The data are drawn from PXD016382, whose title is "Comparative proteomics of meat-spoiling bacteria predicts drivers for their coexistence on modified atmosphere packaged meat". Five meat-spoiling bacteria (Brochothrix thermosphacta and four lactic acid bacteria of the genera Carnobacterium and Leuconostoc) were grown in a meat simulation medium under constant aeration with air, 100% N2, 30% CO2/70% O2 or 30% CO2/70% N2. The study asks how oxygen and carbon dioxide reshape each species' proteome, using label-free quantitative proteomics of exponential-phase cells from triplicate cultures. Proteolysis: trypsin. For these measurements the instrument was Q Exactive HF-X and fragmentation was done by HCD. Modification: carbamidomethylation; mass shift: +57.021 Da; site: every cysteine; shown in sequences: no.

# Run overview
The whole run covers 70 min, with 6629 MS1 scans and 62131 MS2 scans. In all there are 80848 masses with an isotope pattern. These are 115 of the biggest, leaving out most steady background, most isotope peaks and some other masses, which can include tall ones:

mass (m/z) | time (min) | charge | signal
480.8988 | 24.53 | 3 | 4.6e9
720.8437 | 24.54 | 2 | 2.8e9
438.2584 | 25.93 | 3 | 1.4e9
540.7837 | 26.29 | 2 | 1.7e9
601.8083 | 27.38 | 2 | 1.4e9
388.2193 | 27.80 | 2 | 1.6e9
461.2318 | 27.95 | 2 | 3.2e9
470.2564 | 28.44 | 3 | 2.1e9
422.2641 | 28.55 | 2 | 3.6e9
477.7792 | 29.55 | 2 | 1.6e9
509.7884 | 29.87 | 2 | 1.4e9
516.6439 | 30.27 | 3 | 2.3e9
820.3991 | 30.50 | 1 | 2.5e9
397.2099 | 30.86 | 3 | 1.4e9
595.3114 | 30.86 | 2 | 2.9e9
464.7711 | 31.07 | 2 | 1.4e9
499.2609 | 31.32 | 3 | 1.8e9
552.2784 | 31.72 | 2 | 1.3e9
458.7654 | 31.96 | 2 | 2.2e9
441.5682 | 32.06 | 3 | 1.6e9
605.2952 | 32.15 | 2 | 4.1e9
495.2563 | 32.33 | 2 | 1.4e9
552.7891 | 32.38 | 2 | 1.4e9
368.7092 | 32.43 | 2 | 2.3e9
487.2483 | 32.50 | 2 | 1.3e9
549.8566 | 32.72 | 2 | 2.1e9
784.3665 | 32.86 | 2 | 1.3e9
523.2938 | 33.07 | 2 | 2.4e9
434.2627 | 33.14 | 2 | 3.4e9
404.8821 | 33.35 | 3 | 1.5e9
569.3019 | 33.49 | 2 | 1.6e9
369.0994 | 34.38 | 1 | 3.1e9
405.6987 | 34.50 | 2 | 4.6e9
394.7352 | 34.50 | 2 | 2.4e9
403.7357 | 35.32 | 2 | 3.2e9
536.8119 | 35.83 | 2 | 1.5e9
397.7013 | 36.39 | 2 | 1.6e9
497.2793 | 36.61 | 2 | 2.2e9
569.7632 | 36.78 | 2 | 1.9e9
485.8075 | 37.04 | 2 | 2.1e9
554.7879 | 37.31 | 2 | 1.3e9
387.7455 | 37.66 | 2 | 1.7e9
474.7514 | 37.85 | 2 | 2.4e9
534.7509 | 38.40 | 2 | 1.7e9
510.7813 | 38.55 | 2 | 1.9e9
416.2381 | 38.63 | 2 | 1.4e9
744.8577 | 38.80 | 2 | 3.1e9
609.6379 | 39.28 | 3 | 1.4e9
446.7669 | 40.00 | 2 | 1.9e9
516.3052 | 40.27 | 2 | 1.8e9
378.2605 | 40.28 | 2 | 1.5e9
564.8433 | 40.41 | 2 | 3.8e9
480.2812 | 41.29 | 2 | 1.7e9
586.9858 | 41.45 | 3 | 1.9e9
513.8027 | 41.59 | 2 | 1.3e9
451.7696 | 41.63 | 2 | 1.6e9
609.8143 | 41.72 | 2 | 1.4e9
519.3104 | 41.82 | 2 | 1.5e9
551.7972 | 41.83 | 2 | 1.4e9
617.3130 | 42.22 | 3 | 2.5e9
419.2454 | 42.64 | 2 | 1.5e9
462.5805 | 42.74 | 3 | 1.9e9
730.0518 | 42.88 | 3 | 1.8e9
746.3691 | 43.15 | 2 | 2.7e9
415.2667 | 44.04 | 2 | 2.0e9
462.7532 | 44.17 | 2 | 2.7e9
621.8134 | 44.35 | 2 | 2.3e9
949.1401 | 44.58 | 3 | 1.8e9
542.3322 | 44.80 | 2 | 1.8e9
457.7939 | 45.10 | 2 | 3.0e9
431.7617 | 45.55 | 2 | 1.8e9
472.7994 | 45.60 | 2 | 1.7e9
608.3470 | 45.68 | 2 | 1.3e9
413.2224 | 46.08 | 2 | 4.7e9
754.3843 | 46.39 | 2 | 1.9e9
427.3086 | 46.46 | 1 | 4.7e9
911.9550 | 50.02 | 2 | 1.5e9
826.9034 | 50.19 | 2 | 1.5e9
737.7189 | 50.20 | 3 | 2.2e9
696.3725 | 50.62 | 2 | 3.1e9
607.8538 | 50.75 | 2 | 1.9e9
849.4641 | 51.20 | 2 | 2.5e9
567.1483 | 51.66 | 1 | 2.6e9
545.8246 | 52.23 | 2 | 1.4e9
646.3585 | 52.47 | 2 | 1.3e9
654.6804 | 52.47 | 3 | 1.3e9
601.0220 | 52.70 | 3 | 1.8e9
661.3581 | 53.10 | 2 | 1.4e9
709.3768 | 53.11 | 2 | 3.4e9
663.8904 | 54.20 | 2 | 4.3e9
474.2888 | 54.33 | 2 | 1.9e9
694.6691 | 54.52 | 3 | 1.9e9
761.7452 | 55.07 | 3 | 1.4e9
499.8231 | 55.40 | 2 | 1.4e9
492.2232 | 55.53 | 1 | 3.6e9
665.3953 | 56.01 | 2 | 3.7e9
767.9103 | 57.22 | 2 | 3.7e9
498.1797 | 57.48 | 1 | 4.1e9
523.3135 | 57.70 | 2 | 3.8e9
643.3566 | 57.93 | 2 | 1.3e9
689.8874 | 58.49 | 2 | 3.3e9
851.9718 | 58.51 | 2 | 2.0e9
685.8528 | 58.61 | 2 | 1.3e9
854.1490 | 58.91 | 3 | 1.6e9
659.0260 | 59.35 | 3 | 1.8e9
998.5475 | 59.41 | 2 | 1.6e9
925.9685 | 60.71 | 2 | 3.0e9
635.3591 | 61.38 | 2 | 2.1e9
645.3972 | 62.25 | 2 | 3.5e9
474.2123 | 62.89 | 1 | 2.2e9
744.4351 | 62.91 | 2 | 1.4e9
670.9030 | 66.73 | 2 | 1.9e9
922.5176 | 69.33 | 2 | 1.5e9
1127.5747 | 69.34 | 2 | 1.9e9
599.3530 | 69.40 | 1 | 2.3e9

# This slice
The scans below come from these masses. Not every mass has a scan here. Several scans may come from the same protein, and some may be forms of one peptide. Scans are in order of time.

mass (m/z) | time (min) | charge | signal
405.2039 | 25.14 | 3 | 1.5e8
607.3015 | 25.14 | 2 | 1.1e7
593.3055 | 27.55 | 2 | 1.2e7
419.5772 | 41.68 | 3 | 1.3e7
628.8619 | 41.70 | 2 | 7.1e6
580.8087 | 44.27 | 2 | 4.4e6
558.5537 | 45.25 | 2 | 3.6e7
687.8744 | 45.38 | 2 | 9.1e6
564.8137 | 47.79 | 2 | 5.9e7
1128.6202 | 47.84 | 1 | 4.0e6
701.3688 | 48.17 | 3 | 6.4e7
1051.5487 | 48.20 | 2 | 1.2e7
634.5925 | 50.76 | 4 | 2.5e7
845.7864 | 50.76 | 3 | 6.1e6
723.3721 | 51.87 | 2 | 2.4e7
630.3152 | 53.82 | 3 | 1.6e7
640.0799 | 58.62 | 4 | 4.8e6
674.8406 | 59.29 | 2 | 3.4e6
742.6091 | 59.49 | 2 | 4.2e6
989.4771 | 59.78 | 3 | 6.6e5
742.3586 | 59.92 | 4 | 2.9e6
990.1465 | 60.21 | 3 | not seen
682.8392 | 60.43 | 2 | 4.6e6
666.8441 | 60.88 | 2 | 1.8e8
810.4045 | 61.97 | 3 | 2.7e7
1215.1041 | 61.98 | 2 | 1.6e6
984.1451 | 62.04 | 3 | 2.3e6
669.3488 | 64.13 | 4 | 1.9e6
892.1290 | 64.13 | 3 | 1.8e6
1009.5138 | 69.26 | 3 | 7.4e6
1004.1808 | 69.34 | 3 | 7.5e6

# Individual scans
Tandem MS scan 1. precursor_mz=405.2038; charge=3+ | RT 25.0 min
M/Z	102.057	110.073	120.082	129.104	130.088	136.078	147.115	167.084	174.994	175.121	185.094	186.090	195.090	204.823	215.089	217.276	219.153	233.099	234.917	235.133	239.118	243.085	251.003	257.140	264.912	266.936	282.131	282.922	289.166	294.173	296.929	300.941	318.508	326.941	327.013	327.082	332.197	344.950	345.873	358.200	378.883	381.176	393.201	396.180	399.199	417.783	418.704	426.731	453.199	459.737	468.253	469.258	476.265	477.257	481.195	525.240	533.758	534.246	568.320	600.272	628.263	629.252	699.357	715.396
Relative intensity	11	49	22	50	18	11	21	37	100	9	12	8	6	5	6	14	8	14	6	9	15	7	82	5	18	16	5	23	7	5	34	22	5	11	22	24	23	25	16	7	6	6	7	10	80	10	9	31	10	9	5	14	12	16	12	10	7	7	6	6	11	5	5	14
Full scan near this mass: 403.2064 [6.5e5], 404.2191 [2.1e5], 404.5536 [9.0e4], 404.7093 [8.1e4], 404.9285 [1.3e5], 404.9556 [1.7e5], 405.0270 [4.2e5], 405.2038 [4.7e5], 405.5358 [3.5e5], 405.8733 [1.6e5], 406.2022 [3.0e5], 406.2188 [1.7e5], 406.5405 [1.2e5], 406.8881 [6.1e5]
Fragment assignments:
399.199: parent-H2O(3+)
129.104: y1-H2O
110.073: H immonium
426.731: y7(2+)
332.197: y3
120.082: F immonium
147.115: y1
130.088: y1-NH3
477.257: y8(2+)
233.099: a2
715.396: y6
469.258: y4
481.195: b4-H2O
102.057: a1
628.263: b5-H2O
525.240: b9-H2O(2+)
235.133: y4(2+)
358.200: y6(2+)
534.246: b9(2+)
243.085: b2-H2O
568.320: y5
468.253: y8-H2O(2+)
318.508: y8(3+)
Best match: EMTHFVHGQK, probability 0.99
From: Tyrosine--tRNA ligase (tyrS, A0AAW9JQI6)

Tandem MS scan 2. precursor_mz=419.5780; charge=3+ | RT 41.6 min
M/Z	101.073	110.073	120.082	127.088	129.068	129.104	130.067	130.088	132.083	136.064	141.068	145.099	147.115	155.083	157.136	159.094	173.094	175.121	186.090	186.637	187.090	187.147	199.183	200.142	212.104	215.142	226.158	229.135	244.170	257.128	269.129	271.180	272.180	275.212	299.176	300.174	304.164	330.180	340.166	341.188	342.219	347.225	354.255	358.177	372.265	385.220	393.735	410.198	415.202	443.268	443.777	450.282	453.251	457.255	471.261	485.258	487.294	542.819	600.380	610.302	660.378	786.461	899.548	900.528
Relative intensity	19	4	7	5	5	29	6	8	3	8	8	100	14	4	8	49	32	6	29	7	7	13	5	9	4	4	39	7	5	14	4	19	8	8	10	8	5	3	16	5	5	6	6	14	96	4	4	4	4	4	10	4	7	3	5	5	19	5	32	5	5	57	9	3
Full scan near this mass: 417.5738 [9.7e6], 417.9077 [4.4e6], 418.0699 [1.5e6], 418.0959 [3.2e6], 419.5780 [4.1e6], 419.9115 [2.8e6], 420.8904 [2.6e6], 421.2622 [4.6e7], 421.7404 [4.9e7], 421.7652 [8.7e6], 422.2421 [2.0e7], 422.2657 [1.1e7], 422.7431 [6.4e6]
Fragment assignments:
145.099: a2
372.265: y3
786.461: y6
159.094: W immonium
226.158: int(PK)
173.094: b2
600.380: y5
186.090: int(AGG)
129.104: y1-H2O
487.294: y4
101.073: int(AG-CO)
340.166: b5-H2O
147.115: y1
358.177: b5
257.128: int(AGGA)
299.176: int(GGAI)
899.548: y7
300.174: int(IW)
130.088: y1-NH3
272.180: int(IW-CO)
275.212: y2
453.251: b6-H2O
186.637: y3(2+)
354.255: y3-H2O
129.068: int(AG)
542.819: y10(2+)
341.188: int(DPK)
471.261: b6
269.129: b4-H2O
393.735: y6(2+)
450.282: y7(2+)
385.220: y6-NH3(2+)
212.104: b3-H2O
155.083: b2-H2O
443.268: a6
415.202: int(WLD)
330.180: a5
Best match: TAGGAIWLDPKK, probability 0.99
From: Tyrosine--tRNA ligase (tyrS, A0AAW9JQI6)

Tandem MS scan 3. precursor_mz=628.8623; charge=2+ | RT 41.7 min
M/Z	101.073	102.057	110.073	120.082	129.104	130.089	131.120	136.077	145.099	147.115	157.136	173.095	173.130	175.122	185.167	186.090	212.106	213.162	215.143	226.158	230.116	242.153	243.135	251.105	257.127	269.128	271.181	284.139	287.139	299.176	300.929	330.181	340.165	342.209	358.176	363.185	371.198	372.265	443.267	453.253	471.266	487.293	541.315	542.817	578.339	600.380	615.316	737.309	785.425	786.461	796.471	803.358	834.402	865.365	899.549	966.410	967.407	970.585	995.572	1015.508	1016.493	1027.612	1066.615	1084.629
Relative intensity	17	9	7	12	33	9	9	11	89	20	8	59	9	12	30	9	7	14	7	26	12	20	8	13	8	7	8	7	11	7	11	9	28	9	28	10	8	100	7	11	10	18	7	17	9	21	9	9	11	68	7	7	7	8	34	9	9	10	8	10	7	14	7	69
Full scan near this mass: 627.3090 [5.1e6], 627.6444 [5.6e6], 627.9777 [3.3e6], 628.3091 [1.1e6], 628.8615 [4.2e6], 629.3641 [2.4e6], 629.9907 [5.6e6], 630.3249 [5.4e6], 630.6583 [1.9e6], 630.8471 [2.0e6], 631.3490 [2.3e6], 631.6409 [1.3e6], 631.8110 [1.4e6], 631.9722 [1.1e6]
Same neutral mass as scan 2, in a different charge state and at about the same time. Recurring here: scan 2's b6, y1, y3, y4, y5, y6, y7 and y10(2+).
Fragment assignments:
372.265: y3
145.099: a2
1084.629: y10
786.461: y6
173.095: b2
899.549: y7
129.104: y1-H2O
358.176: b5
340.165: b5-H2O
226.158: int(PK)
600.380: y5
147.115: y1
242.153: int(GAI)
487.293: y4
542.817: y10(2+)
1027.612: y9
230.116: b3
453.253: b6-H2O
287.139: b4
471.266: b6
970.585: y8
130.089: y1-NH3
578.339: y11(2+)
330.181: a5
186.090: int(AGG)
257.127: int(AGGA)
1066.615: y10-H2O
299.176: int(GGAI)
269.128: b4-H2O
212.106: b3-H2O
443.267: a6
Best match: TAGGAIWLDPKK, probability 0.99
From: Tyrosine--tRNA ligase (tyrS, A0AAW9JQI6)

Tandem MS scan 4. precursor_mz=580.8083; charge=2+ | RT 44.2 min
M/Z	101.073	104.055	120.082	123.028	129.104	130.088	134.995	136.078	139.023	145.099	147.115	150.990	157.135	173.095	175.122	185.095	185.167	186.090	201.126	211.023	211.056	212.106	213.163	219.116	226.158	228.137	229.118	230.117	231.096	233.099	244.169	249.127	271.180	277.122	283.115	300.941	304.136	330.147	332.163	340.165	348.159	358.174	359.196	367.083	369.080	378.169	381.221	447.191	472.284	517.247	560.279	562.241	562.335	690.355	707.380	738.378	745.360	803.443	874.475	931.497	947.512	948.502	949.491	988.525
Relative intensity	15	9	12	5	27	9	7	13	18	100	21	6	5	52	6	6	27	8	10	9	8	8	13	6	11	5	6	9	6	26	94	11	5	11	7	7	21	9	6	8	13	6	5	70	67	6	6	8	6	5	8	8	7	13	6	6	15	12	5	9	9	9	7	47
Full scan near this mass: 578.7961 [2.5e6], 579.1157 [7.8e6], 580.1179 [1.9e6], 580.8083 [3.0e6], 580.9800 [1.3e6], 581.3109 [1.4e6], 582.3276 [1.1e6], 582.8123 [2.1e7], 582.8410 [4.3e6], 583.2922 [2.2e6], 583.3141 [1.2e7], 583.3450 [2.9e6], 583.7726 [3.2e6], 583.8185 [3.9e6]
Compared with scan 3, this peptide measures about 96.11 Da lighter. The peaks in common include scan 3's b2, b3, b5 and y1. Moved by the same mass: scan 3's y6 to 690.355 (y5 here), y7 to 803.443 (y6 here), y8 to 874.475 (y7 here), y9 to 931.497 (y8 here), y10 to 988.525 (y9 here).
Fragment assignments:
145.099: a2
244.169: y2
173.095: b2
988.525: y9
129.104: y1-H2O
147.115: y1
690.355: y5
803.443: y6
226.158: y2-H2O
931.497: y8
230.117: b3
130.088: y1-NH3
186.090: int(AGG)
560.279: int(IW[+31.9898]LD)
447.191: int(W[+31.9898]LD)
212.106: b3-H2O
340.165: b5-H2O
358.174: b5
472.284: y4
332.163: int(IW[+31.9898])
359.196: y3
874.475: y7
Best match: TAGGAIW[+31.9898]LDPK, probability 0.90
From: Tyrosine--tRNA ligase (tyrS, A0AAW9JQI6)

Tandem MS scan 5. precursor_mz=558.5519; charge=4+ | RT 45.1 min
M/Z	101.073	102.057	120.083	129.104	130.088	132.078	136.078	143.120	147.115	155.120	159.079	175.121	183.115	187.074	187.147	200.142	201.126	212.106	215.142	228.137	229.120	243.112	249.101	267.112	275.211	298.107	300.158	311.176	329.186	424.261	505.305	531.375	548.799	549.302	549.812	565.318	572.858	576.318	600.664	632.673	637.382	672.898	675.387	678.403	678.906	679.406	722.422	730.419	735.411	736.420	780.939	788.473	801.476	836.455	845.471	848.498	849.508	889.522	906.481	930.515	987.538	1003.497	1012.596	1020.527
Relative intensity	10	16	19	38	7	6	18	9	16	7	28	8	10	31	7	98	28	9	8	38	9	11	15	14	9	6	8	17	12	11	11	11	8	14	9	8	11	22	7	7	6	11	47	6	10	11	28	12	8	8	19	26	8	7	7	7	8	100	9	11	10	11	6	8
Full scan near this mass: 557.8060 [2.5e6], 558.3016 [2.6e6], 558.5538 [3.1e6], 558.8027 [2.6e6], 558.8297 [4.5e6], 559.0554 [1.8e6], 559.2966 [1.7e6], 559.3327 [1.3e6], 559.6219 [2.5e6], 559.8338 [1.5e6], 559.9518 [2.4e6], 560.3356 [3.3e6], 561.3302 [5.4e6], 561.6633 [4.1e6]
Fragment assignments:
129.104: y1-H2O
187.074: b2
159.079: a2
780.939: y14(2+)
147.115: y1
102.057: E immonium
730.419: y13(2+)
505.305: y4
672.898: y12(2+)
572.858: y10(2+)
101.073: Q immonium
275.211: y2
300.158: b3
130.088: y1-NH3
836.455: y15-NH3(2+)
637.382: y11(2+)
Best match: DAINQQTDAEGLKELVTEKK via the M+1 peak, probability 0.80 or DAIN[+0.9840]QQTDAEGLKELVTEKK, probability 0.05
The extra dalton could be deamidation or an isotope peak.
From: Tyrosine--tRNA ligase (tyrS, A0AAW9JQI6)

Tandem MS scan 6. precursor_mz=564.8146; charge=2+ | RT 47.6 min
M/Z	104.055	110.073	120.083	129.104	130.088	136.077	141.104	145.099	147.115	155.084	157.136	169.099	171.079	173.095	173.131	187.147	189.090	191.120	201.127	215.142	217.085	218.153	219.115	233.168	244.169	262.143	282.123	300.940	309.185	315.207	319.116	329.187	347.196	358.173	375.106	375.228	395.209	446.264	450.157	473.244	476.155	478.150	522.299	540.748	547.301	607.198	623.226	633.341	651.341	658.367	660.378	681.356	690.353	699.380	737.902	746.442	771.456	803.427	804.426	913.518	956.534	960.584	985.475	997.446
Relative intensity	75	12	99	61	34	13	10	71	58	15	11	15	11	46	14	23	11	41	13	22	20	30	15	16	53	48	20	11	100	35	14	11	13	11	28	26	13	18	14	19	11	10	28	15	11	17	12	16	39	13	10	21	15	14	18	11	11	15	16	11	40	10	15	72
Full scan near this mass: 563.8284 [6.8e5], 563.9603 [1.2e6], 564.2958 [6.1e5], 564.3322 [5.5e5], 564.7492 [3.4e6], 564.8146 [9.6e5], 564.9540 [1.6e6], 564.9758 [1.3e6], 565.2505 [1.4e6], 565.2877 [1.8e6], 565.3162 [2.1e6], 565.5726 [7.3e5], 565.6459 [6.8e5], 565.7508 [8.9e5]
Relative to scan 4, the neutral mass is about 31.99 Da lighter. Shared peaks include that scan's b2, b5, y1 and y2. Shifted by that mass: scan 4's y5 to 658.367, y6 to 771.456, y9 to 956.534.
Fragment assignments:
145.099: a2
129.104: y1-H2O
147.115: y1
244.169: y2
173.095: b2
956.534: y9
130.088: y1-NH3
155.084: b2-H2O
658.367: y5
358.173: b5
771.456: y6
Best match: TAGGAIWLDPK, probability 0.99
From: Tyrosine--tRNA ligase (tyrS, A0AAW9JQI6)

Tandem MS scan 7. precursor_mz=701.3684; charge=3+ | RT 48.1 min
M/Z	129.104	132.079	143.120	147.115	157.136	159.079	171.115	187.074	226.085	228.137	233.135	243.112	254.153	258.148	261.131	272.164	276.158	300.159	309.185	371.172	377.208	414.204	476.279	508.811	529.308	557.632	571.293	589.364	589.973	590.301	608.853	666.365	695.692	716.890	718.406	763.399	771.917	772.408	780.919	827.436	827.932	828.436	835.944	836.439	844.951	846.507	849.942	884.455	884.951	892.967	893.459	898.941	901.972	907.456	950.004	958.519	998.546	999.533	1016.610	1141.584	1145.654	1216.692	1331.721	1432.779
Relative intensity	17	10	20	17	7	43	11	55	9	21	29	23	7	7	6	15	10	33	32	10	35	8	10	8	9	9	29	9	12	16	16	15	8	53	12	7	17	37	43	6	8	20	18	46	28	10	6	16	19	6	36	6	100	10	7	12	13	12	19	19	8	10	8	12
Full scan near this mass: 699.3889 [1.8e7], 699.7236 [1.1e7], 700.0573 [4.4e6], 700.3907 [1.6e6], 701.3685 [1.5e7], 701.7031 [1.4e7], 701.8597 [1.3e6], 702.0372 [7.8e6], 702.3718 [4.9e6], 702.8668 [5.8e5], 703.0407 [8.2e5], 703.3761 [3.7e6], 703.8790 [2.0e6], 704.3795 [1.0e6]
Fragment assignments:
901.972: y16(2+)
187.074: b2
716.890: y13(2+)
836.439: y15-NH3(2+)
780.919: y14(2+)
159.079: a2
772.408: y14-NH3(2+)
893.459: y16-NH3(2+)
377.208: y3
300.159: b3
844.951: y15(2+)
243.112: int(NQ)
228.137: int(IN)
143.120: int(GL-CO)
1016.610: y9
835.944: y15-H2O(2+)
771.917: y14-H2O(2+)
147.115: y1
129.104: y1-H2O
608.853: y11(2+)
666.365: y12(2+)
272.164: a3
958.519: y17(2+)
718.406: y6
1432.779: y13
171.115: int(GL)
276.158: y2
846.507: y7
371.172: int(NQQ)
1216.692: y11
476.279: y4
589.364: y5
508.811: y9(2+)
414.204: b4
695.692: parent-NH3(3+)
1145.654: y10
1331.721: y12
258.148: y2-H2O
950.004: y17-NH3(2+)
892.967: y16-H2O(2+)
Best match: DAINQQTDAEGLKELVTEK, probability 0.99
From: Tyrosine--tRNA ligase (tyrS, A0AAW9JQI6)

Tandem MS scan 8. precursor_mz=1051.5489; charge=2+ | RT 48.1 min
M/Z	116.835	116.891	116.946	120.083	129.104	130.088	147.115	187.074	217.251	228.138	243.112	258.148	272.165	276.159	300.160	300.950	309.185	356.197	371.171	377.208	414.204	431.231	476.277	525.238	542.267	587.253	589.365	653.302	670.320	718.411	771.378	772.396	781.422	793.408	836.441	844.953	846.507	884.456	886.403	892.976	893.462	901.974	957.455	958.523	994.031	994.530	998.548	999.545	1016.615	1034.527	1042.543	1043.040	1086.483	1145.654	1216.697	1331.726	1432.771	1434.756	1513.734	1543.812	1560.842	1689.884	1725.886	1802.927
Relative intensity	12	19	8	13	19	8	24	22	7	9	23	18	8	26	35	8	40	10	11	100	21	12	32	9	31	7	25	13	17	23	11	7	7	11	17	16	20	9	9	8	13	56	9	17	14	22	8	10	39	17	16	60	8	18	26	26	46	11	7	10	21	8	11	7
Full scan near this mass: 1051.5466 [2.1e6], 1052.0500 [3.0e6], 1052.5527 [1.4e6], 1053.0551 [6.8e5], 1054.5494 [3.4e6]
The same neutral mass as scan 7, at another charge and at about the same time. Shared peaks include that scan's y9, y10, y11, y12, y13, y15(2+), y16(2+) and y17(2+).
Fragment assignments:
377.208: y3
1043.040: parent-NH3(2+)
901.974: y16(2+)
1432.771: y13
1016.615: y9
300.160: b3
476.277: y4
542.267: b5
1216.697: y11
276.159: y2
1331.726: y12
589.365: y5
147.115: y1
718.411: y6
243.112: int(NQ)
187.074: b2
994.530: y18(2+)+i
414.204: b4
1560.842: y14
846.507: y7
129.104: y1-H2O
1145.654: y10
258.148: y2-H2O
958.523: y17(2+)
836.441: y15-NH3(2+)
670.320: b6
1042.543: parent-H2O(2+)
844.953: y15(2+)
994.031: y18(2+)
893.462: y16-NH3(2+)
653.302: b6-NH3
1725.886: b16
771.378: b7
371.171: int(NQQ)
356.197: int(INQ)
1543.812: y14-NH3
525.238: b5-NH3
228.138: int(IN)
886.403: b8
272.165: a3
1086.483: b10
892.976: y16-H2O(2+)
130.088: y1-NH3
1802.927: y16
1513.734: b14
Best match: DAINQQTDAEGLKELVTEK, probability 0.99
From: Tyrosine--tRNA ligase (tyrS, A0AAW9JQI6)

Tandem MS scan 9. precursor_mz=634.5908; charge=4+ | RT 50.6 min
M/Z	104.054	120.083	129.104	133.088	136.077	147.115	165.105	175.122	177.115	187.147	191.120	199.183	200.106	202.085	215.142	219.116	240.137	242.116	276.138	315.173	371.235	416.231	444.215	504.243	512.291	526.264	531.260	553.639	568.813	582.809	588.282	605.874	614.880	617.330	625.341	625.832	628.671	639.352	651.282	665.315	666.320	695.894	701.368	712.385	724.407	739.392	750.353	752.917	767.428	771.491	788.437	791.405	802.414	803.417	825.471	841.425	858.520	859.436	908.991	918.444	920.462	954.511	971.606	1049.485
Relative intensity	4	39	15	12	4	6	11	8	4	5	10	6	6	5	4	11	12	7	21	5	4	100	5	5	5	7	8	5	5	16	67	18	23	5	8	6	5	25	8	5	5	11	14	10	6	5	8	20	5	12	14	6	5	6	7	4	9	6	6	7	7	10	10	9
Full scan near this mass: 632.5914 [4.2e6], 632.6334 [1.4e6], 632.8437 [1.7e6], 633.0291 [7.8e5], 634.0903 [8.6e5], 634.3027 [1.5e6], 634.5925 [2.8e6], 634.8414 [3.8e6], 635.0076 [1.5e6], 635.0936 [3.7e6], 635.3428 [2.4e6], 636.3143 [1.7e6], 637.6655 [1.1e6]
Fragment assignments:
416.231: y4
588.282: y6
120.083: F immonium
639.352: b11(2+)
276.138: b2
752.917: b14(2+)
582.809: b10(2+)
701.368: y7
788.437: b15(2+)
695.894: b12(2+)
531.260: y5
175.122: y1
242.116: int(PSG)
526.264: b9(2+)
791.405: b7
724.407: b13(2+)
908.991: b18-H2O(2+)
859.436: y9
200.106: y4-NH3(2+)
187.147: int(TI-CO)
802.414: y8
841.425: y9-H2O
215.142: int(TI)
136.077: Y immonium
Best match: FQLAGHHPYILIGGATGTIGDPSGR, probability 0.99
From: Tyrosine--tRNA ligase (tyrS, A0AAW9JQI6)
Likely also present: FAMDWNAAVDK/2 at m/z 634.30, with y1 147.115, b2 219.116, y6 617.330, y7 803.417, y8 918.444, y9 1049.485

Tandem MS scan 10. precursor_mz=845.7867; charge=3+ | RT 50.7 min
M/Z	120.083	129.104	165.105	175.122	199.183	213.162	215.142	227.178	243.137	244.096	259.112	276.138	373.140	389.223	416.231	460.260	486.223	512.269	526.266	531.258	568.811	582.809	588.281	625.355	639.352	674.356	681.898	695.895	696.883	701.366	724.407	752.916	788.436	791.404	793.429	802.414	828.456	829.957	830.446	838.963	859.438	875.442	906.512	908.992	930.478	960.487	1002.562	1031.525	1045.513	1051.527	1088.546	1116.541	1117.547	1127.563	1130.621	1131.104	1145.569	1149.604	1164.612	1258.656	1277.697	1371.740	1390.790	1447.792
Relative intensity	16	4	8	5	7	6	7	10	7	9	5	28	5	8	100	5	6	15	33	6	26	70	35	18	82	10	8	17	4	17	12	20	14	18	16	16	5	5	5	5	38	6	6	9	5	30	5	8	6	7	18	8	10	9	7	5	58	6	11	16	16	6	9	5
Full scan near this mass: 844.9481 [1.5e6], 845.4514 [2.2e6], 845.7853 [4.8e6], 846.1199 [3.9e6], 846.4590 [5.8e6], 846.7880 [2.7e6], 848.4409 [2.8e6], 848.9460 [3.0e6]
Same neutral mass as scan 9, in a different charge state and at about the same time. Shared peaks include scan 9's b15(2+), y1, y4, y5, y6, y7, y8 and y9.
Fragment assignments:
416.231: y4
639.352: b11(2+)
582.809: b10(2+)
1145.569: y13
859.438: y9
588.281: y6
526.266: b9(2+)
960.487: y10
276.138: b2
752.916: b14(2+)
791.404: b7
1088.546: y12
701.366: y7
695.895: b12(2+)
120.083: F immonium
1277.697: b11
1258.656: y14
802.414: y8
788.436: b15(2+)
724.407: b13(2+)
1164.612: b10
227.178: int(IL)
1127.563: y13-H2O
908.992: b18-H2O(2+)
1390.790: b12
1031.525: y11
389.223: b3
1051.527: b9
215.142: int(TI)
199.183: int(IL-CO)
531.258: y5
1371.740: y15
838.963: b16(2+)
829.957: b16-H2O(2+)
259.112: b2-NH3
175.122: y1
830.446: b16-NH3(2+)
1447.792: b13
460.260: b4
Best match: FQLAGHHPYILIGGATGTIGDPSGR, probability 0.99
From: Tyrosine--tRNA ligase (tyrS, A0AAW9JQI6)

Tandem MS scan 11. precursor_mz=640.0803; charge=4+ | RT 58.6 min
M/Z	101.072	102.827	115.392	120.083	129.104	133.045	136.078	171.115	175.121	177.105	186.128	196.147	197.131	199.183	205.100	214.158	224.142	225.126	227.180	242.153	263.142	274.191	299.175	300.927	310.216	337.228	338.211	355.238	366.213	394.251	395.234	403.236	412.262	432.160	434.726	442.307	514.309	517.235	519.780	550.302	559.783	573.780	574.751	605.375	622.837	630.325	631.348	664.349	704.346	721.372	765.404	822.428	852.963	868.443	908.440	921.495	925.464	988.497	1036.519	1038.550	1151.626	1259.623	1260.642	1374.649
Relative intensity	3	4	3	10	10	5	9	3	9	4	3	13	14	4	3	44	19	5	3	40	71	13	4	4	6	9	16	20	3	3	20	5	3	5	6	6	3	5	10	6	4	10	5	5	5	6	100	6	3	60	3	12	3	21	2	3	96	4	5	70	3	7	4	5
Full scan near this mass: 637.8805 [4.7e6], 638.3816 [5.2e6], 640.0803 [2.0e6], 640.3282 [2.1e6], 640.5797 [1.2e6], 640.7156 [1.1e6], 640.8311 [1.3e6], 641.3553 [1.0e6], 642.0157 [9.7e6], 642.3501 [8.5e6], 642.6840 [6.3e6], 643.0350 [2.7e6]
Fragment assignments:
263.142: y2
868.443: y16(2+)
822.428: b7
120.083: F immonium
136.078: Y immonium
442.307: b4
605.375: b5
1036.519: b9
133.045: C(cam) immonium
921.495: b8
1151.626: y10
765.404: b6
Best match: KISLYCGVDPTGDSMHIGHLIPF, probability 0.90
From: Tyrosine--tRNA ligase (tyrS, A0AAW9JQI6)

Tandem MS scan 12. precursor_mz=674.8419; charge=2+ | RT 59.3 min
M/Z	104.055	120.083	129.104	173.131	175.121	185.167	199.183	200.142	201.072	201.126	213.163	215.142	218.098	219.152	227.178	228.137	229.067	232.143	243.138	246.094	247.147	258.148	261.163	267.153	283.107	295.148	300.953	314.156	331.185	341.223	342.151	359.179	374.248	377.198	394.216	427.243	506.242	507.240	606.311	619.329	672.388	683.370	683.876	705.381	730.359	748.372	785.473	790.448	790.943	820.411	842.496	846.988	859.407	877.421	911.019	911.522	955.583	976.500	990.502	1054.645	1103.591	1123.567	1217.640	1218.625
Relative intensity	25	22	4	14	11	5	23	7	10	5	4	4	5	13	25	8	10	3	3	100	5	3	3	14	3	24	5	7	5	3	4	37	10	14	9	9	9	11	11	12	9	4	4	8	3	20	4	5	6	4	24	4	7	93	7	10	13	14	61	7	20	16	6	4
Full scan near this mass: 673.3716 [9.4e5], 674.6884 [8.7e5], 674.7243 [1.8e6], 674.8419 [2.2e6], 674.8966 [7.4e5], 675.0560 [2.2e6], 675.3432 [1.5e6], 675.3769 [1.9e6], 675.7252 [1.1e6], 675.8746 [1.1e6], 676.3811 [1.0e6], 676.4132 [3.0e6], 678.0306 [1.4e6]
Fragment assignments:
246.094: b2
877.421: y6
990.502: y7
359.179: b3
227.178: int(II)
104.055: M immonium
199.183: int(II-CO)
1103.591: y8
748.372: y5
377.198: y2
619.329: y4
175.121: y1
229.067: b2-NH3
506.242: y3
228.137: int(NI)
200.142: int(NI-CO)
859.407: y6-H2O
1217.640: y9
331.185: a3
218.098: a2
342.151: b3-NH3
215.142: int(IE-CO)
341.223: int(NII)
243.138: int(IE)
730.359: y5-H2O
Best match: MNIIEELEW[+15.9949]R, probability 0.90
From: Tyrosine--tRNA ligase (tyrS, A0AAW9JQI6)

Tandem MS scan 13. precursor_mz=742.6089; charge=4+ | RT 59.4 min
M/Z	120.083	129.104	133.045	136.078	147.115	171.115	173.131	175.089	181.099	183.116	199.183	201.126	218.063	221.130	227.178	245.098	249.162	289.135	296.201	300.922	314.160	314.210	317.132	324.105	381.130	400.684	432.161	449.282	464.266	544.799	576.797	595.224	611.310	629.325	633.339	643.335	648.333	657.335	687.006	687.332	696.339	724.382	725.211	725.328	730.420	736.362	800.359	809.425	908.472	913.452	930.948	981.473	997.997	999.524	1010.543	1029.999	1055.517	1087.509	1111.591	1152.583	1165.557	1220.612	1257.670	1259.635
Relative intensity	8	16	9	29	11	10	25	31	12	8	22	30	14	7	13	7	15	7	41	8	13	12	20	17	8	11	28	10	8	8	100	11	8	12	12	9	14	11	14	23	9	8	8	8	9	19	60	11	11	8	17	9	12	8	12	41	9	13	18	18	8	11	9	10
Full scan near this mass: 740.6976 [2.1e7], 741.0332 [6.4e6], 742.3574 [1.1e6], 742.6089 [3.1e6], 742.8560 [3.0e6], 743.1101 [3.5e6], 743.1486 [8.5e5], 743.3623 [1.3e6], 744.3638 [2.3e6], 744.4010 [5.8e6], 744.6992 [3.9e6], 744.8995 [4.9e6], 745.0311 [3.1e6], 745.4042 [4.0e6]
Fragment assignments:
800.359: y6
1029.999: y18(2+)
296.201: b3-H2O
201.126: b2
136.078: Y immonium
432.161: int(CGVD)
173.131: a2
317.132: int(CGV)
736.362: y6-CH4SO
930.948: y16(2+)
129.104: y1-H2O
687.006: y18(3+)
1087.509: y19(2+)
314.210: b3
997.997: y18-CH4SO(2+)
147.115: y1
400.684: y6(2+)
1220.612: y10
133.045: C(cam) immonium
981.473: y17(2+)
1055.517: y19-CH4SO(2+)
120.083: F immonium
1165.557: y21(2+)
913.452: y7
381.130: int(YCG)
183.116: b2-H2O
Best match: ISLYCGVDPTGDSMHIGHLIPFMM[+15.9949]MK via the M+1 peak, probability 0.35 or ISLYCGVDPTGDSMHIGHLIPFMMM[+15.9949]K via the M+1 peak, probability 0.30 or ISLYCGVDPTGDSMHIGHLIPFM[+15.9949]MMK via the M+1 peak, probability 0.25
The site of the modification is ambiguous.
From: Tyrosine--tRNA ligase (tyrS, A0AAW9JQI6)

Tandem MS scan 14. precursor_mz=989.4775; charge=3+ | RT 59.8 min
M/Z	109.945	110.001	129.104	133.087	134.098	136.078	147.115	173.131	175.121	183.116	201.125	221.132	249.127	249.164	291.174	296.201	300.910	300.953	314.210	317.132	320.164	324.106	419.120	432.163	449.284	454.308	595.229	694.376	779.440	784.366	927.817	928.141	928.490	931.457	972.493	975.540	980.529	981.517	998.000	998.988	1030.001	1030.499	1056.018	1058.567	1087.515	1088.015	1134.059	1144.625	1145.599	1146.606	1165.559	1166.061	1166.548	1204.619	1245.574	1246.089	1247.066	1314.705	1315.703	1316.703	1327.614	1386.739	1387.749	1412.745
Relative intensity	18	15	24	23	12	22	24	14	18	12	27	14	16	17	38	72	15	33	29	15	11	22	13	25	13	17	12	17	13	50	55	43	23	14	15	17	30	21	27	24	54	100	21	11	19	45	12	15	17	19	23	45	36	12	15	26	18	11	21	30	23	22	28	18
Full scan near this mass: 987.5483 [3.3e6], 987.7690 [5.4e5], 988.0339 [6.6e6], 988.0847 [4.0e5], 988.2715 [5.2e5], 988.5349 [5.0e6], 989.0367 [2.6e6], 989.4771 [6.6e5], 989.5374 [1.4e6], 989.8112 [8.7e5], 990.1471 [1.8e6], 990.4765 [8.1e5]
Fragment assignments:
1030.499: y18(2+)+i
296.201: b3-H2O
1030.001: y18(2+)
784.366: y6
1088.015: y19(2+)+i
1166.061: y21(2+)+i
314.210: b3
201.125: b2
998.000: y18-CH4SO(2+)
432.163: int(CGVD)
129.104: y1-H2O
147.115: y1
1165.559: y21(2+)
136.078: Y immonium
1087.515: y19(2+)
1245.574: y22(2+)
317.132: int(CGV)
173.131: a2
183.116: b2-H2O
1204.619: y10
Best match: ISLYCGVDPTGDSM[+15.9949]HIGHLIPFMMMK, probability 0.90
From: Tyrosine--tRNA ligase (tyrS, A0AAW9JQI6)

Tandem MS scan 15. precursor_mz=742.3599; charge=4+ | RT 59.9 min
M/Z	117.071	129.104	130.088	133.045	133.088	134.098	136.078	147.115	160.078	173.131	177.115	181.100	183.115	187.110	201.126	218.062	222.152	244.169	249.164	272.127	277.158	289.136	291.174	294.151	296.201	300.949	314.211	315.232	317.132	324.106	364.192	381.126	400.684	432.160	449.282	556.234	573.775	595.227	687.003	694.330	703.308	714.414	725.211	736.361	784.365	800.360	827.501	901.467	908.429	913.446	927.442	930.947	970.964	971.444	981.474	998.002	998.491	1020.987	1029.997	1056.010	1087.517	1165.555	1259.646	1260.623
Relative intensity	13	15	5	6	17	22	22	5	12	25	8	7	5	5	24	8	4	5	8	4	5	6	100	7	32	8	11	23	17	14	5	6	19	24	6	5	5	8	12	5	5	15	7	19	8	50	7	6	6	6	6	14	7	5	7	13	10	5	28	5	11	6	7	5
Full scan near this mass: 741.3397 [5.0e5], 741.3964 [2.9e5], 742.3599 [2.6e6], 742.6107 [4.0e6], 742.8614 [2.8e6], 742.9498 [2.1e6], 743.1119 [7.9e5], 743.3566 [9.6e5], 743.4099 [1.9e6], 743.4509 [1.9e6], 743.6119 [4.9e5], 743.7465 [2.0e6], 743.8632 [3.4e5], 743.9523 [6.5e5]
The same neutral mass as scan 14, in a different charge state and at about the same time. A modification may sit on another residue here, which would move the fragments between the two sites. The peaks in common include scan 14's b2, b3, y1, y18(2+), y19(2+) and y21(2+).
Fragment assignments:
800.360: y6
296.201: b3-H2O
1029.997: y18(2+)
173.131: a2
201.126: b2
432.160: int(CGVD)
136.078: Y immonium
736.361: y6-CH4SO
400.684: y6(2+)
317.132: int(CGV)
129.104: y1-H2O
324.106: int(YC)
930.947: y16(2+)
998.002: y18-CH4SO(2+)
687.003: y18(3+)
1087.517: y19(2+)
314.211: b3
218.062: int(CG)
249.164: int(LY-CO)
294.151: y2
981.474: y17(2+)
381.126: int(YCG)
133.045: C(cam) immonium
913.446: y7
908.429: b8
1165.555: y21(2+)
556.234: y4
364.192: int(SLY)
183.115: b2-H2O
694.330: b6
130.088: y1-NH3
147.115: y1
1020.987: y18-H2O(2+)
277.158: int(LY)
703.308: y5
272.127: int(GVD)
Best match: ISLYCGVDPTGDSMHIGHLIPFMMM[+15.9949]K, probability 0.85 or ISLYCGVDPTGDSMHIGHLIPFM[+15.9949]MMK, probability 0.05 or ISLYCGVDPTGDSMHIGHLIPFMM[+15.9949]MK, probability 0.05
The site of the modification is ambiguous.
From: Tyrosine--tRNA ligase (tyrS, A0AAW9JQI6)

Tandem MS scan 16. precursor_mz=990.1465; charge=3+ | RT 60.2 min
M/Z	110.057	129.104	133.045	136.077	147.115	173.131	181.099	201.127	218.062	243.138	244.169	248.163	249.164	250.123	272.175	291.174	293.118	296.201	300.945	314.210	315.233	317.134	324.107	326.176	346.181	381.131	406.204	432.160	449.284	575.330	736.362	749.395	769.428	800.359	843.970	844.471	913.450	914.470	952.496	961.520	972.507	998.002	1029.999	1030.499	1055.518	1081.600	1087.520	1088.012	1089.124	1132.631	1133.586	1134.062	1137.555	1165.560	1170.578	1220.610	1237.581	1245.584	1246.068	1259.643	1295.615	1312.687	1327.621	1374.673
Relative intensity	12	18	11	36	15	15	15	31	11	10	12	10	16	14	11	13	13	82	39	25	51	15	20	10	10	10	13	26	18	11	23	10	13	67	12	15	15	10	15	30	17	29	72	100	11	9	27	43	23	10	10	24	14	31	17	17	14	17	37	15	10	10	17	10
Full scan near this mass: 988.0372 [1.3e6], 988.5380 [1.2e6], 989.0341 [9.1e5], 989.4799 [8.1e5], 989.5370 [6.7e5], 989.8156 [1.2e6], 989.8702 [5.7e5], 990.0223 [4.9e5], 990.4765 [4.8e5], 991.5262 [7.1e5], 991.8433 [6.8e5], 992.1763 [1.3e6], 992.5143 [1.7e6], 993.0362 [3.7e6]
Fragment assignments:
1030.499: y18(2+)+i
296.201: b3-H2O
1029.999: y18(2+)
800.359: y6
1088.012: y19(2+)+i
136.077: Y immonium
1165.560: y21(2+)
201.127: b2
998.002: y18-CH4SO(2+)
1087.520: y19(2+)
432.160: int(CGVD)
314.210: b3
736.362: y6-CH4SO
129.104: y1-H2O
1245.584: y22(2+)
1220.610: y10
317.134: int(CGV)
913.450: y7
173.131: a2
147.115: y1
1055.518: y19-CH4SO(2+)
133.045: C(cam) immonium
1374.673: y24-H2O(2+)
381.131: int(YCG)
Best match: ISLYCGVDPTGDSMHIGHLIPFM[+15.9949]MMK via the M+2 peak, probability 0.35 or ISLYCGVDPTGDSMHIGHLIPFMM[+15.9949]MK via the M+2 peak, probability 0.30 or ISLYCGVDPTGDSMHIGHLIPFMMM[+15.9949]K via the M+2 peak, probability 0.20
The site of the modification is ambiguous.
From: Tyrosine--tRNA ligase (tyrS, A0AAW9JQI6)

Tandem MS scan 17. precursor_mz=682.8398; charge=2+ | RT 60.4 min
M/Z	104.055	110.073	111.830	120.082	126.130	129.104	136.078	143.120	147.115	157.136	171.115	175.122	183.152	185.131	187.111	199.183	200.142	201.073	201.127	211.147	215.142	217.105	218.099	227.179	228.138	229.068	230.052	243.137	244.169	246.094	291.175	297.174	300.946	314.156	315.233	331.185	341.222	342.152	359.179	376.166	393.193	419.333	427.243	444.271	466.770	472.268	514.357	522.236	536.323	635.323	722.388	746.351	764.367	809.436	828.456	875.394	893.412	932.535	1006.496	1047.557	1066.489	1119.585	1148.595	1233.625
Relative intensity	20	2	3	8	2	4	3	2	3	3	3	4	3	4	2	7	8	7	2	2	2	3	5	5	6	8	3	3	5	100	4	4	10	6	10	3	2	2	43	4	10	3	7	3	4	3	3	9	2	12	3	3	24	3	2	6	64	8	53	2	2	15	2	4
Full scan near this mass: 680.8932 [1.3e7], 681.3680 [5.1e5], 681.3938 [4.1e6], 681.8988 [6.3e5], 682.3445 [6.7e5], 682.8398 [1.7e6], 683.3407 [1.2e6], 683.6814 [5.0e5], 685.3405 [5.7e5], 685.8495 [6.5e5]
Compared with scan 12, this peptide measures about 16.00 Da heavier. The peaks in common include that scan's b2, b3 and y1. Moved by the same mass: that scan's y2 to 393.193, y3 to 522.236, y4 to 635.323, y5 to 764.367, y6 to 893.412.
Fragment assignments:
246.094: b2
893.412: y6
1006.496: y7
359.179: b3
764.367: y5
104.055: M immonium
1119.585: y8
635.323: y4
393.193: y2
522.236: y3
229.068: b2-NH3
200.142: int(NI-CO)
199.183: int(II-CO)
875.394: y6-H2O
228.138: int(NI)
218.099: a2
227.179: int(II)
175.122: y1
1233.625: y9
376.166: y2-NH3
331.185: a3
243.137: int(IE)
746.351: y5-H2O
444.271: a4
472.268: b4
341.222: int(NII)
342.152: b3-NH3
215.142: int(IE-CO)
Best match: MNIIEELEW[+31.9898]R, probability 0.90
From: Tyrosine--tRNA ligase (tyrS, A0AAW9JQI6)

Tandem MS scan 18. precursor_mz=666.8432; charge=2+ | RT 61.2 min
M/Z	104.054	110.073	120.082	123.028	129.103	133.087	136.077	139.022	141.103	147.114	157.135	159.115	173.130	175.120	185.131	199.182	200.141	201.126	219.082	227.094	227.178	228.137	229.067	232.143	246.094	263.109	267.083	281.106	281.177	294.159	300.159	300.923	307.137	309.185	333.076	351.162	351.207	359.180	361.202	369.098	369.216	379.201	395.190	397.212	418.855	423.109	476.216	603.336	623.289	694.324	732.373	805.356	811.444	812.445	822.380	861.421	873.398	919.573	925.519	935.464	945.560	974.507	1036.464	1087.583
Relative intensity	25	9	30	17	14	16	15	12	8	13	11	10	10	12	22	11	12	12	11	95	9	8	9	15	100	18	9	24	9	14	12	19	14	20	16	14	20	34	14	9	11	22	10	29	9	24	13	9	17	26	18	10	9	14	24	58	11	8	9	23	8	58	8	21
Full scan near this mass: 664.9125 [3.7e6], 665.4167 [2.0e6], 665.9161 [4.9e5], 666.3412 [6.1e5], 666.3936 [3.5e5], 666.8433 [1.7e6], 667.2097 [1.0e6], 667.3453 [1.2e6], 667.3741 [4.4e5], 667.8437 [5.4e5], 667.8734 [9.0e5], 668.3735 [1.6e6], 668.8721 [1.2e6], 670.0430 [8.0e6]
Compared with scan 12, this peptide measures about 16.00 Da lighter. Recurring here: that scan's b2, b3 and y1. Shifted by that mass: scan 12's y2 to 361.202, y4 to 603.336, y5 to 732.373, y6 to 861.421, y7 to 974.507.
Fragment assignments:
246.094: b2
974.507: y7
861.421: y6
359.180: b3
104.054: M immonium
1087.583: y8
732.373: y5
361.202: y2
175.120: y1
603.336: y4
229.067: b2-NH3
Best match: MNIIEELEWR, probability 0.99
From: Tyrosine--tRNA ligase (tyrS, A0AAW9JQI6)

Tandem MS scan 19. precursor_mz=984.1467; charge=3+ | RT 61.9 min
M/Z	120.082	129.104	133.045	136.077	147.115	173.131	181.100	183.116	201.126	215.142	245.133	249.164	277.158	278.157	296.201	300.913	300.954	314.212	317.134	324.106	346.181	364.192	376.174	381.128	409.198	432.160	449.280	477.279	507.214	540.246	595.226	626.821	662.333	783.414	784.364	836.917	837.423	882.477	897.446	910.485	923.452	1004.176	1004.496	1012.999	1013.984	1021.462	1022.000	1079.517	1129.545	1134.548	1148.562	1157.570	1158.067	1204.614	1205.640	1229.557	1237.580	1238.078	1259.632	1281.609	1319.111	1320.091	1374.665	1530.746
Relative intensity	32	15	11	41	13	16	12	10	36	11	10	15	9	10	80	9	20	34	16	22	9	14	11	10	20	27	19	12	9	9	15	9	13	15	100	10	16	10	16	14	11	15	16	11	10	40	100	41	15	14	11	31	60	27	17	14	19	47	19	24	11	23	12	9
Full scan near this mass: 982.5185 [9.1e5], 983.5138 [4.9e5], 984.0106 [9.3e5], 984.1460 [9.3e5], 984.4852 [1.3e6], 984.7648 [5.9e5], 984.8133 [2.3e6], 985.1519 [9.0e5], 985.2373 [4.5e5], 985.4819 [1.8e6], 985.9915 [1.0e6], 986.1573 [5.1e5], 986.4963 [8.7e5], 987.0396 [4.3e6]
Against scan 15, this peptide measures about 15.99 Da lighter. Recurring here: that scan's b2, b3 and y1. Shifted by that mass, divided by the ion's charge: that scan's y2 to 278.157, y4 to 540.246, y6 to 784.364, y7 to 897.446, y18(2+) to 1022.000.
Fragment assignments:
784.364: y6
1022.000: y18(2+)
296.201: b3-H2O
1158.067: y21(2+)+i
1238.078: y22(2+)+i
136.077: Y immonium
1079.517: y19(2+)
201.126: b2
314.212: b3
120.082: F immonium
1157.570: y21(2+)
432.160: int(CGVD)
1204.614: y10
324.106: int(YC)
409.198: y3
449.280: a4
1237.580: y22(2+)
837.423: y14(2+)+i
173.131: a2
317.134: int(CGV)
897.446: y7
249.164: int(LY-CO)
129.104: y1-H2O
364.192: int(SLY)
147.115: y1
477.279: b4
376.174: int(PFM)
1148.562: y21-H2O(2+)
133.045: C(cam) immonium
1012.999: y18-H2O(2+)
1319.111: y23(2+)
836.917: y14(2+)
183.116: b2-H2O
381.128: int(YCG)
278.157: y2
245.133: int(PF)
540.246: y4
507.214: int(PFMM)
277.158: int(LY)
346.181: int(SLY-H2O)
Best match: ISLYCGVDPTGDSMHIGHLIPFMMMK, probability 0.90
From: Tyrosine--tRNA ligase (tyrS, A0AAW9JQI6)

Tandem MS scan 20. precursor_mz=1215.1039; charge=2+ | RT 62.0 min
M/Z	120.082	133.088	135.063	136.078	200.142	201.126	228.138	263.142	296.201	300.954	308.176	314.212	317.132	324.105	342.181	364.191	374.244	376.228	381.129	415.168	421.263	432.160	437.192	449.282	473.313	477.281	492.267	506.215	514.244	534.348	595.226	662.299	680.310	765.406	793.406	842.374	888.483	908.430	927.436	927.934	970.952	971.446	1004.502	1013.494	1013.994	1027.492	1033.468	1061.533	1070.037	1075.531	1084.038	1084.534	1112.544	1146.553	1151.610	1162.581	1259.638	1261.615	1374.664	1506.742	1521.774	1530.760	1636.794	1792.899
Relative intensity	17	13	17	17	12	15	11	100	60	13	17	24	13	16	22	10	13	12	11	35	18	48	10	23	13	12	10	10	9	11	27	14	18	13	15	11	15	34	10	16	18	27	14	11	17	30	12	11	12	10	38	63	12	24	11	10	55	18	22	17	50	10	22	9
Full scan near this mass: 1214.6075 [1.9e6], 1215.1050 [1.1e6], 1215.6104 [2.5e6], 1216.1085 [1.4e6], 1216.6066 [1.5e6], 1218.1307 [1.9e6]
Relative to scan 11, the neutral mass is about 128.10 Da lighter. The peaks in common include that scan's y2 and y10. Moved by the same mass: scan 11's b4 to 314.212 (b3 here), b5 to 477.281 (b4 here), b8 to 793.406 (b7 here), b9 to 908.430 (b8 here).
Fragment assignments:
263.142: y2
1084.534: b20(2+)+i
296.201: b3-H2O
1521.774: y14
432.160: int(CGVD)
1084.038: b20(2+)
908.430: b8
1027.492: b19(2+)
971.446: b18(2+)+i
314.212: b3
449.282: a4
1636.794: y15
970.952: b18(2+)
421.263: int(IGHL)
120.082: F immonium
136.078: Y immonium
308.176: int(HIG)
793.406: b7
201.126: b2
317.132: int(CGV)
765.406: a7
477.281: b4
376.228: y3
381.129: int(YCG)
1151.610: y10
364.191: int(SLY)
437.192: int(LYC)
1792.899: y17
Best match: ISLYCGVDPTGDSMHIGHLIPF, probability 0.90
From: Tyrosine--tRNA ligase (tyrS, A0AAW9JQI6)

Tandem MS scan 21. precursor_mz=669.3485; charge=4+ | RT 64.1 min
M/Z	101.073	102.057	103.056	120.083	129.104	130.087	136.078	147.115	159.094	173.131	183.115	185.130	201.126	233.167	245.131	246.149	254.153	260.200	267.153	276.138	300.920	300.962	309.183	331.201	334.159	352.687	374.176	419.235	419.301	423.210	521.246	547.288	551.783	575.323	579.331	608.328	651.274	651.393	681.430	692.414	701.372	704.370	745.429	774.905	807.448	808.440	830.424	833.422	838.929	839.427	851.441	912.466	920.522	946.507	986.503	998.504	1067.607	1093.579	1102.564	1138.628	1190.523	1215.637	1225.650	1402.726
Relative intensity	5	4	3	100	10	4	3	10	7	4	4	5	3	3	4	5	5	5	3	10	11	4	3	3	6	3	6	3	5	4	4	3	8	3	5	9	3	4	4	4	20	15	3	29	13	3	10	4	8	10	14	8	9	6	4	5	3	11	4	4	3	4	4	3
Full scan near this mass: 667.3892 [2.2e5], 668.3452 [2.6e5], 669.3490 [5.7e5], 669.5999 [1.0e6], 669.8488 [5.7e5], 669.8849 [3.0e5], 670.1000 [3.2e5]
Fragment assignments:
120.083: F immonium
774.905: y12(2+)
701.372: y11(2+)
704.370: b6
851.441: b7
830.424: y13-NH3(2+)
839.427: y13(2+)+i
276.138: int(FQ)
147.115: y1
129.104: y1-H2O
608.328: y10(2+)
551.783: y9(2+)
912.466: y14(2+)
838.929: y13(2+)
159.094: W immonium
334.159: int(FW)
374.176: int(PFE)
101.073: Q immonium
260.200: y2
998.504: b8
130.087: y1-NH3
833.422: b7-H2O
102.057: E immonium
1215.637: y10
521.246: int(PFEF)
423.210: int(FFQ)
245.131: int(PF)
1102.564: y9
331.201: b3
745.429: y6
575.323: b5
352.687: b6(2+)
Best match: KTTPFEFFQFWLNQDDRDVIK, probability 0.99
From: Tyrosine--tRNA ligase (tyrS, A0AAW9JQI6)

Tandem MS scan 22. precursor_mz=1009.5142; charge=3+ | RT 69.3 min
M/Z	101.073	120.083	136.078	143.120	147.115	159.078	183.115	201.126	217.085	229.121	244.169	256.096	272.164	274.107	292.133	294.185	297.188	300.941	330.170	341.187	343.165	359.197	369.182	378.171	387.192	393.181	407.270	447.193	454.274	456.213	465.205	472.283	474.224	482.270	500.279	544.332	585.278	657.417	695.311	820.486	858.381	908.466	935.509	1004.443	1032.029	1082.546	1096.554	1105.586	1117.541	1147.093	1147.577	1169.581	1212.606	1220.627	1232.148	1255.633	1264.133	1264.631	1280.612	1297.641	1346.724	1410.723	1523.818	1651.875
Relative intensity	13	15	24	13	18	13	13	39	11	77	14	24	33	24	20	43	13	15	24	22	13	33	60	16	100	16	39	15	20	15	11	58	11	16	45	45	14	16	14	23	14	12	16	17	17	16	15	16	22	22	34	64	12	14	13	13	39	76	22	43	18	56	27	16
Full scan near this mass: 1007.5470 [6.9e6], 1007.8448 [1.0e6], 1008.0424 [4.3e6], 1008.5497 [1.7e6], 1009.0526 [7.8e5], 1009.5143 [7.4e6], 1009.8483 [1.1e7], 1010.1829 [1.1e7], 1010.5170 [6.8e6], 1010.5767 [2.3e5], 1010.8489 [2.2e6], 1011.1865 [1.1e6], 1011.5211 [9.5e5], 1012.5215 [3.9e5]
Fragment assignments:
387.192: b4
229.121: b2
1264.631: y20(2+)+i
1169.581: y9
369.182: b4-H2O
472.283: a5
1410.723: y11
544.332: y4
500.279: b5
294.185: y2
1297.641: y10
201.126: a2
407.270: y3
1264.133: y20(2+)
359.197: a4
272.164: int(TGI)
1523.818: y12
274.107: int(DTG)
136.078: Y immonium
256.096: int(DTG-H2O)
330.170: b3
820.486: y6
1280.612: y10-NH3
292.133: int(YQ)
147.115: y1
1346.724: y11-CH4SO
1032.029: y16(2+)
1082.546: y8
1651.875: y13
1105.586: y9-CH4SO
657.417: y5
393.181: int(TYQ)
935.509: y7
378.171: int(FTE)
482.270: b5-H2O
1096.554: y17(2+)
120.083: F immonium
159.078: int(TG)
101.073: Q immonium
465.205: int(SFTE)
217.085: int(DT)
Best match: LDTGISFTEFTYQILQSM[+15.9949]DYLHLFK, probability 0.99
From: Tyrosine--tRNA ligase (tyrS, A0AAW9JQI6)

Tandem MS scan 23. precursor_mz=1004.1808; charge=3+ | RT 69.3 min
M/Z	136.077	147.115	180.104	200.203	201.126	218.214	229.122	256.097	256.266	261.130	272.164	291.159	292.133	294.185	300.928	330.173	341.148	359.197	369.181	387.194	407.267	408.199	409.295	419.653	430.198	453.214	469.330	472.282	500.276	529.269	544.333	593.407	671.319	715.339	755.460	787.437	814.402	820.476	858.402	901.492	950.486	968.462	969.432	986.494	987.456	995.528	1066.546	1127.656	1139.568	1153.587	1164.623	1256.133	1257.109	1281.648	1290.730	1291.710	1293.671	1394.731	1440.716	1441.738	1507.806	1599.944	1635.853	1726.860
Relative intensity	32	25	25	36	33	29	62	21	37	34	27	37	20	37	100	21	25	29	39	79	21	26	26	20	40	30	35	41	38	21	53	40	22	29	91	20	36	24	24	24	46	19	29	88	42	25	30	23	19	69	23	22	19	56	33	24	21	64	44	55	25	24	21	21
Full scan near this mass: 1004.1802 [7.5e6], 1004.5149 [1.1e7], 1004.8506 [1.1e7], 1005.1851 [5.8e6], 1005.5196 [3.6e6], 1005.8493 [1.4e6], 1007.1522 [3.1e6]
Compared with scan 22, the neutral mass is about 16.00 Da lighter. Recurring here: that scan's b3, b4, b5, y1, y2, y3, y4 and y6. Shifted by that mass: scan 22's y8 to 1066.546, y9 to 1153.587, y10 to 1281.648, y11 to 1394.731, y12 to 1507.806.
Fragment assignments:
387.194: b4
1153.587: y9
1394.731: y11
229.122: b2
1281.648: y10
544.333: y4
950.486: y15(2+)
1440.716: y24-NH3(2+)
472.282: a5
369.181: b4-H2O
500.276: b5
294.185: y2
201.126: a2
136.077: Y immonium
1066.546: y8
359.197: a4
272.164: int(TGI)
147.115: y1
1507.806: y12
820.476: y6
1256.133: y20(2+)
407.267: y3
1635.853: y13
330.173: b3
Best match: LDTGISFTEFTYQILQSMDYLHLFK, probability 0.99
From: Tyrosine--tRNA ligase (tyrS, A0AAW9JQI6)

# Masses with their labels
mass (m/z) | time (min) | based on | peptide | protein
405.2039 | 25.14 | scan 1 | EMTHFVHGQK | tyrS
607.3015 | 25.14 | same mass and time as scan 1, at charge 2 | EMTHFVHGQK | tyrS
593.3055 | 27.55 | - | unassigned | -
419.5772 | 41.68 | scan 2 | TAGGAIWLDPKK | tyrS
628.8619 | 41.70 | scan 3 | TAGGAIWLDPKK | tyrS
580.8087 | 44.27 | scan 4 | TAGGAIW[+31.9898]LDPK | tyrS
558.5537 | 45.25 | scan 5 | DAINQQTDAEGLKELVTEKK via the M+1 peak (uncertain) | tyrS
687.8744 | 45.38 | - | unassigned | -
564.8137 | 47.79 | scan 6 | TAGGAIWLDPK | tyrS
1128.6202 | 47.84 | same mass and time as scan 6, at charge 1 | TAGGAIWLDPK | tyrS
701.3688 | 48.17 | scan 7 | DAINQQTDAEGLKELVTEK | tyrS
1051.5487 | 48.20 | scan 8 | DAINQQTDAEGLKELVTEK | tyrS
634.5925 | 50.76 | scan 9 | FQLAGHHPYILIGGATGTIGDPSGR | tyrS
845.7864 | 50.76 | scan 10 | FQLAGHHPYILIGGATGTIGDPSGR | tyrS
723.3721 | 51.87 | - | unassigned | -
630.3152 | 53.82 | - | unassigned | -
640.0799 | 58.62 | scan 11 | KISLYCGVDPTGDSMHIGHLIPF | tyrS
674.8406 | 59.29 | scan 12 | MNIIEELEW[+15.9949]R | tyrS
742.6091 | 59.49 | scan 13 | ISLYCGVDPTGDSMHIGHLIPFMM[+15.9949]MK via the M+1 peak (site uncertain) | tyrS
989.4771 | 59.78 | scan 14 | ISLYCGVDPTGDSM[+15.9949]HIGHLIPFMMMK | tyrS
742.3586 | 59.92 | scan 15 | ISLYCGVDPTGDSMHIGHLIPFMMM[+15.9949]K (site uncertain) | tyrS
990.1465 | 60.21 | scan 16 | ISLYCGVDPTGDSMHIGHLIPFM[+15.9949]MMK via the M+2 peak (site uncertain) | tyrS
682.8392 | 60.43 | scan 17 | MNIIEELEW[+31.9898]R | tyrS
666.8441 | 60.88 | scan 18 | MNIIEELEWR | tyrS
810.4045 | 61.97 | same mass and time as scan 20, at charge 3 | ISLYCGVDPTGDSMHIGHLIPF | tyrS
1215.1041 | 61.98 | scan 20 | ISLYCGVDPTGDSMHIGHLIPF | tyrS
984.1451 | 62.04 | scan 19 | ISLYCGVDPTGDSMHIGHLIPFMMMK | tyrS
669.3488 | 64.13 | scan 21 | KTTPFEFFQFWLNQDDRDVIK | tyrS
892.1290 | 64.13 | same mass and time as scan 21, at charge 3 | KTTPFEFFQFWLNQDDRDVIK | tyrS
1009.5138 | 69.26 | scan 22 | LDTGISFTEFTYQILQSM[+15.9949]DYLHLFK | tyrS
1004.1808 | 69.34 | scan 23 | LDTGISFTEFTYQILQSMDYLHLFK | tyrS

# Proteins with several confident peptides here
- Scans 1, 2, 3, 4, 5, 6, 7, 8, 9, 10, 11, 12, 13, 14, 15, 16, 17, 18, 19, 20, 21, 22 and 23: 12 peptides of Tyrosine--tRNA ligase (tyrS, A0AAW9JQI6). These scans cover residues 1-56, 58-82, 157-181, 234-265 and 301-310 of its 419 residues.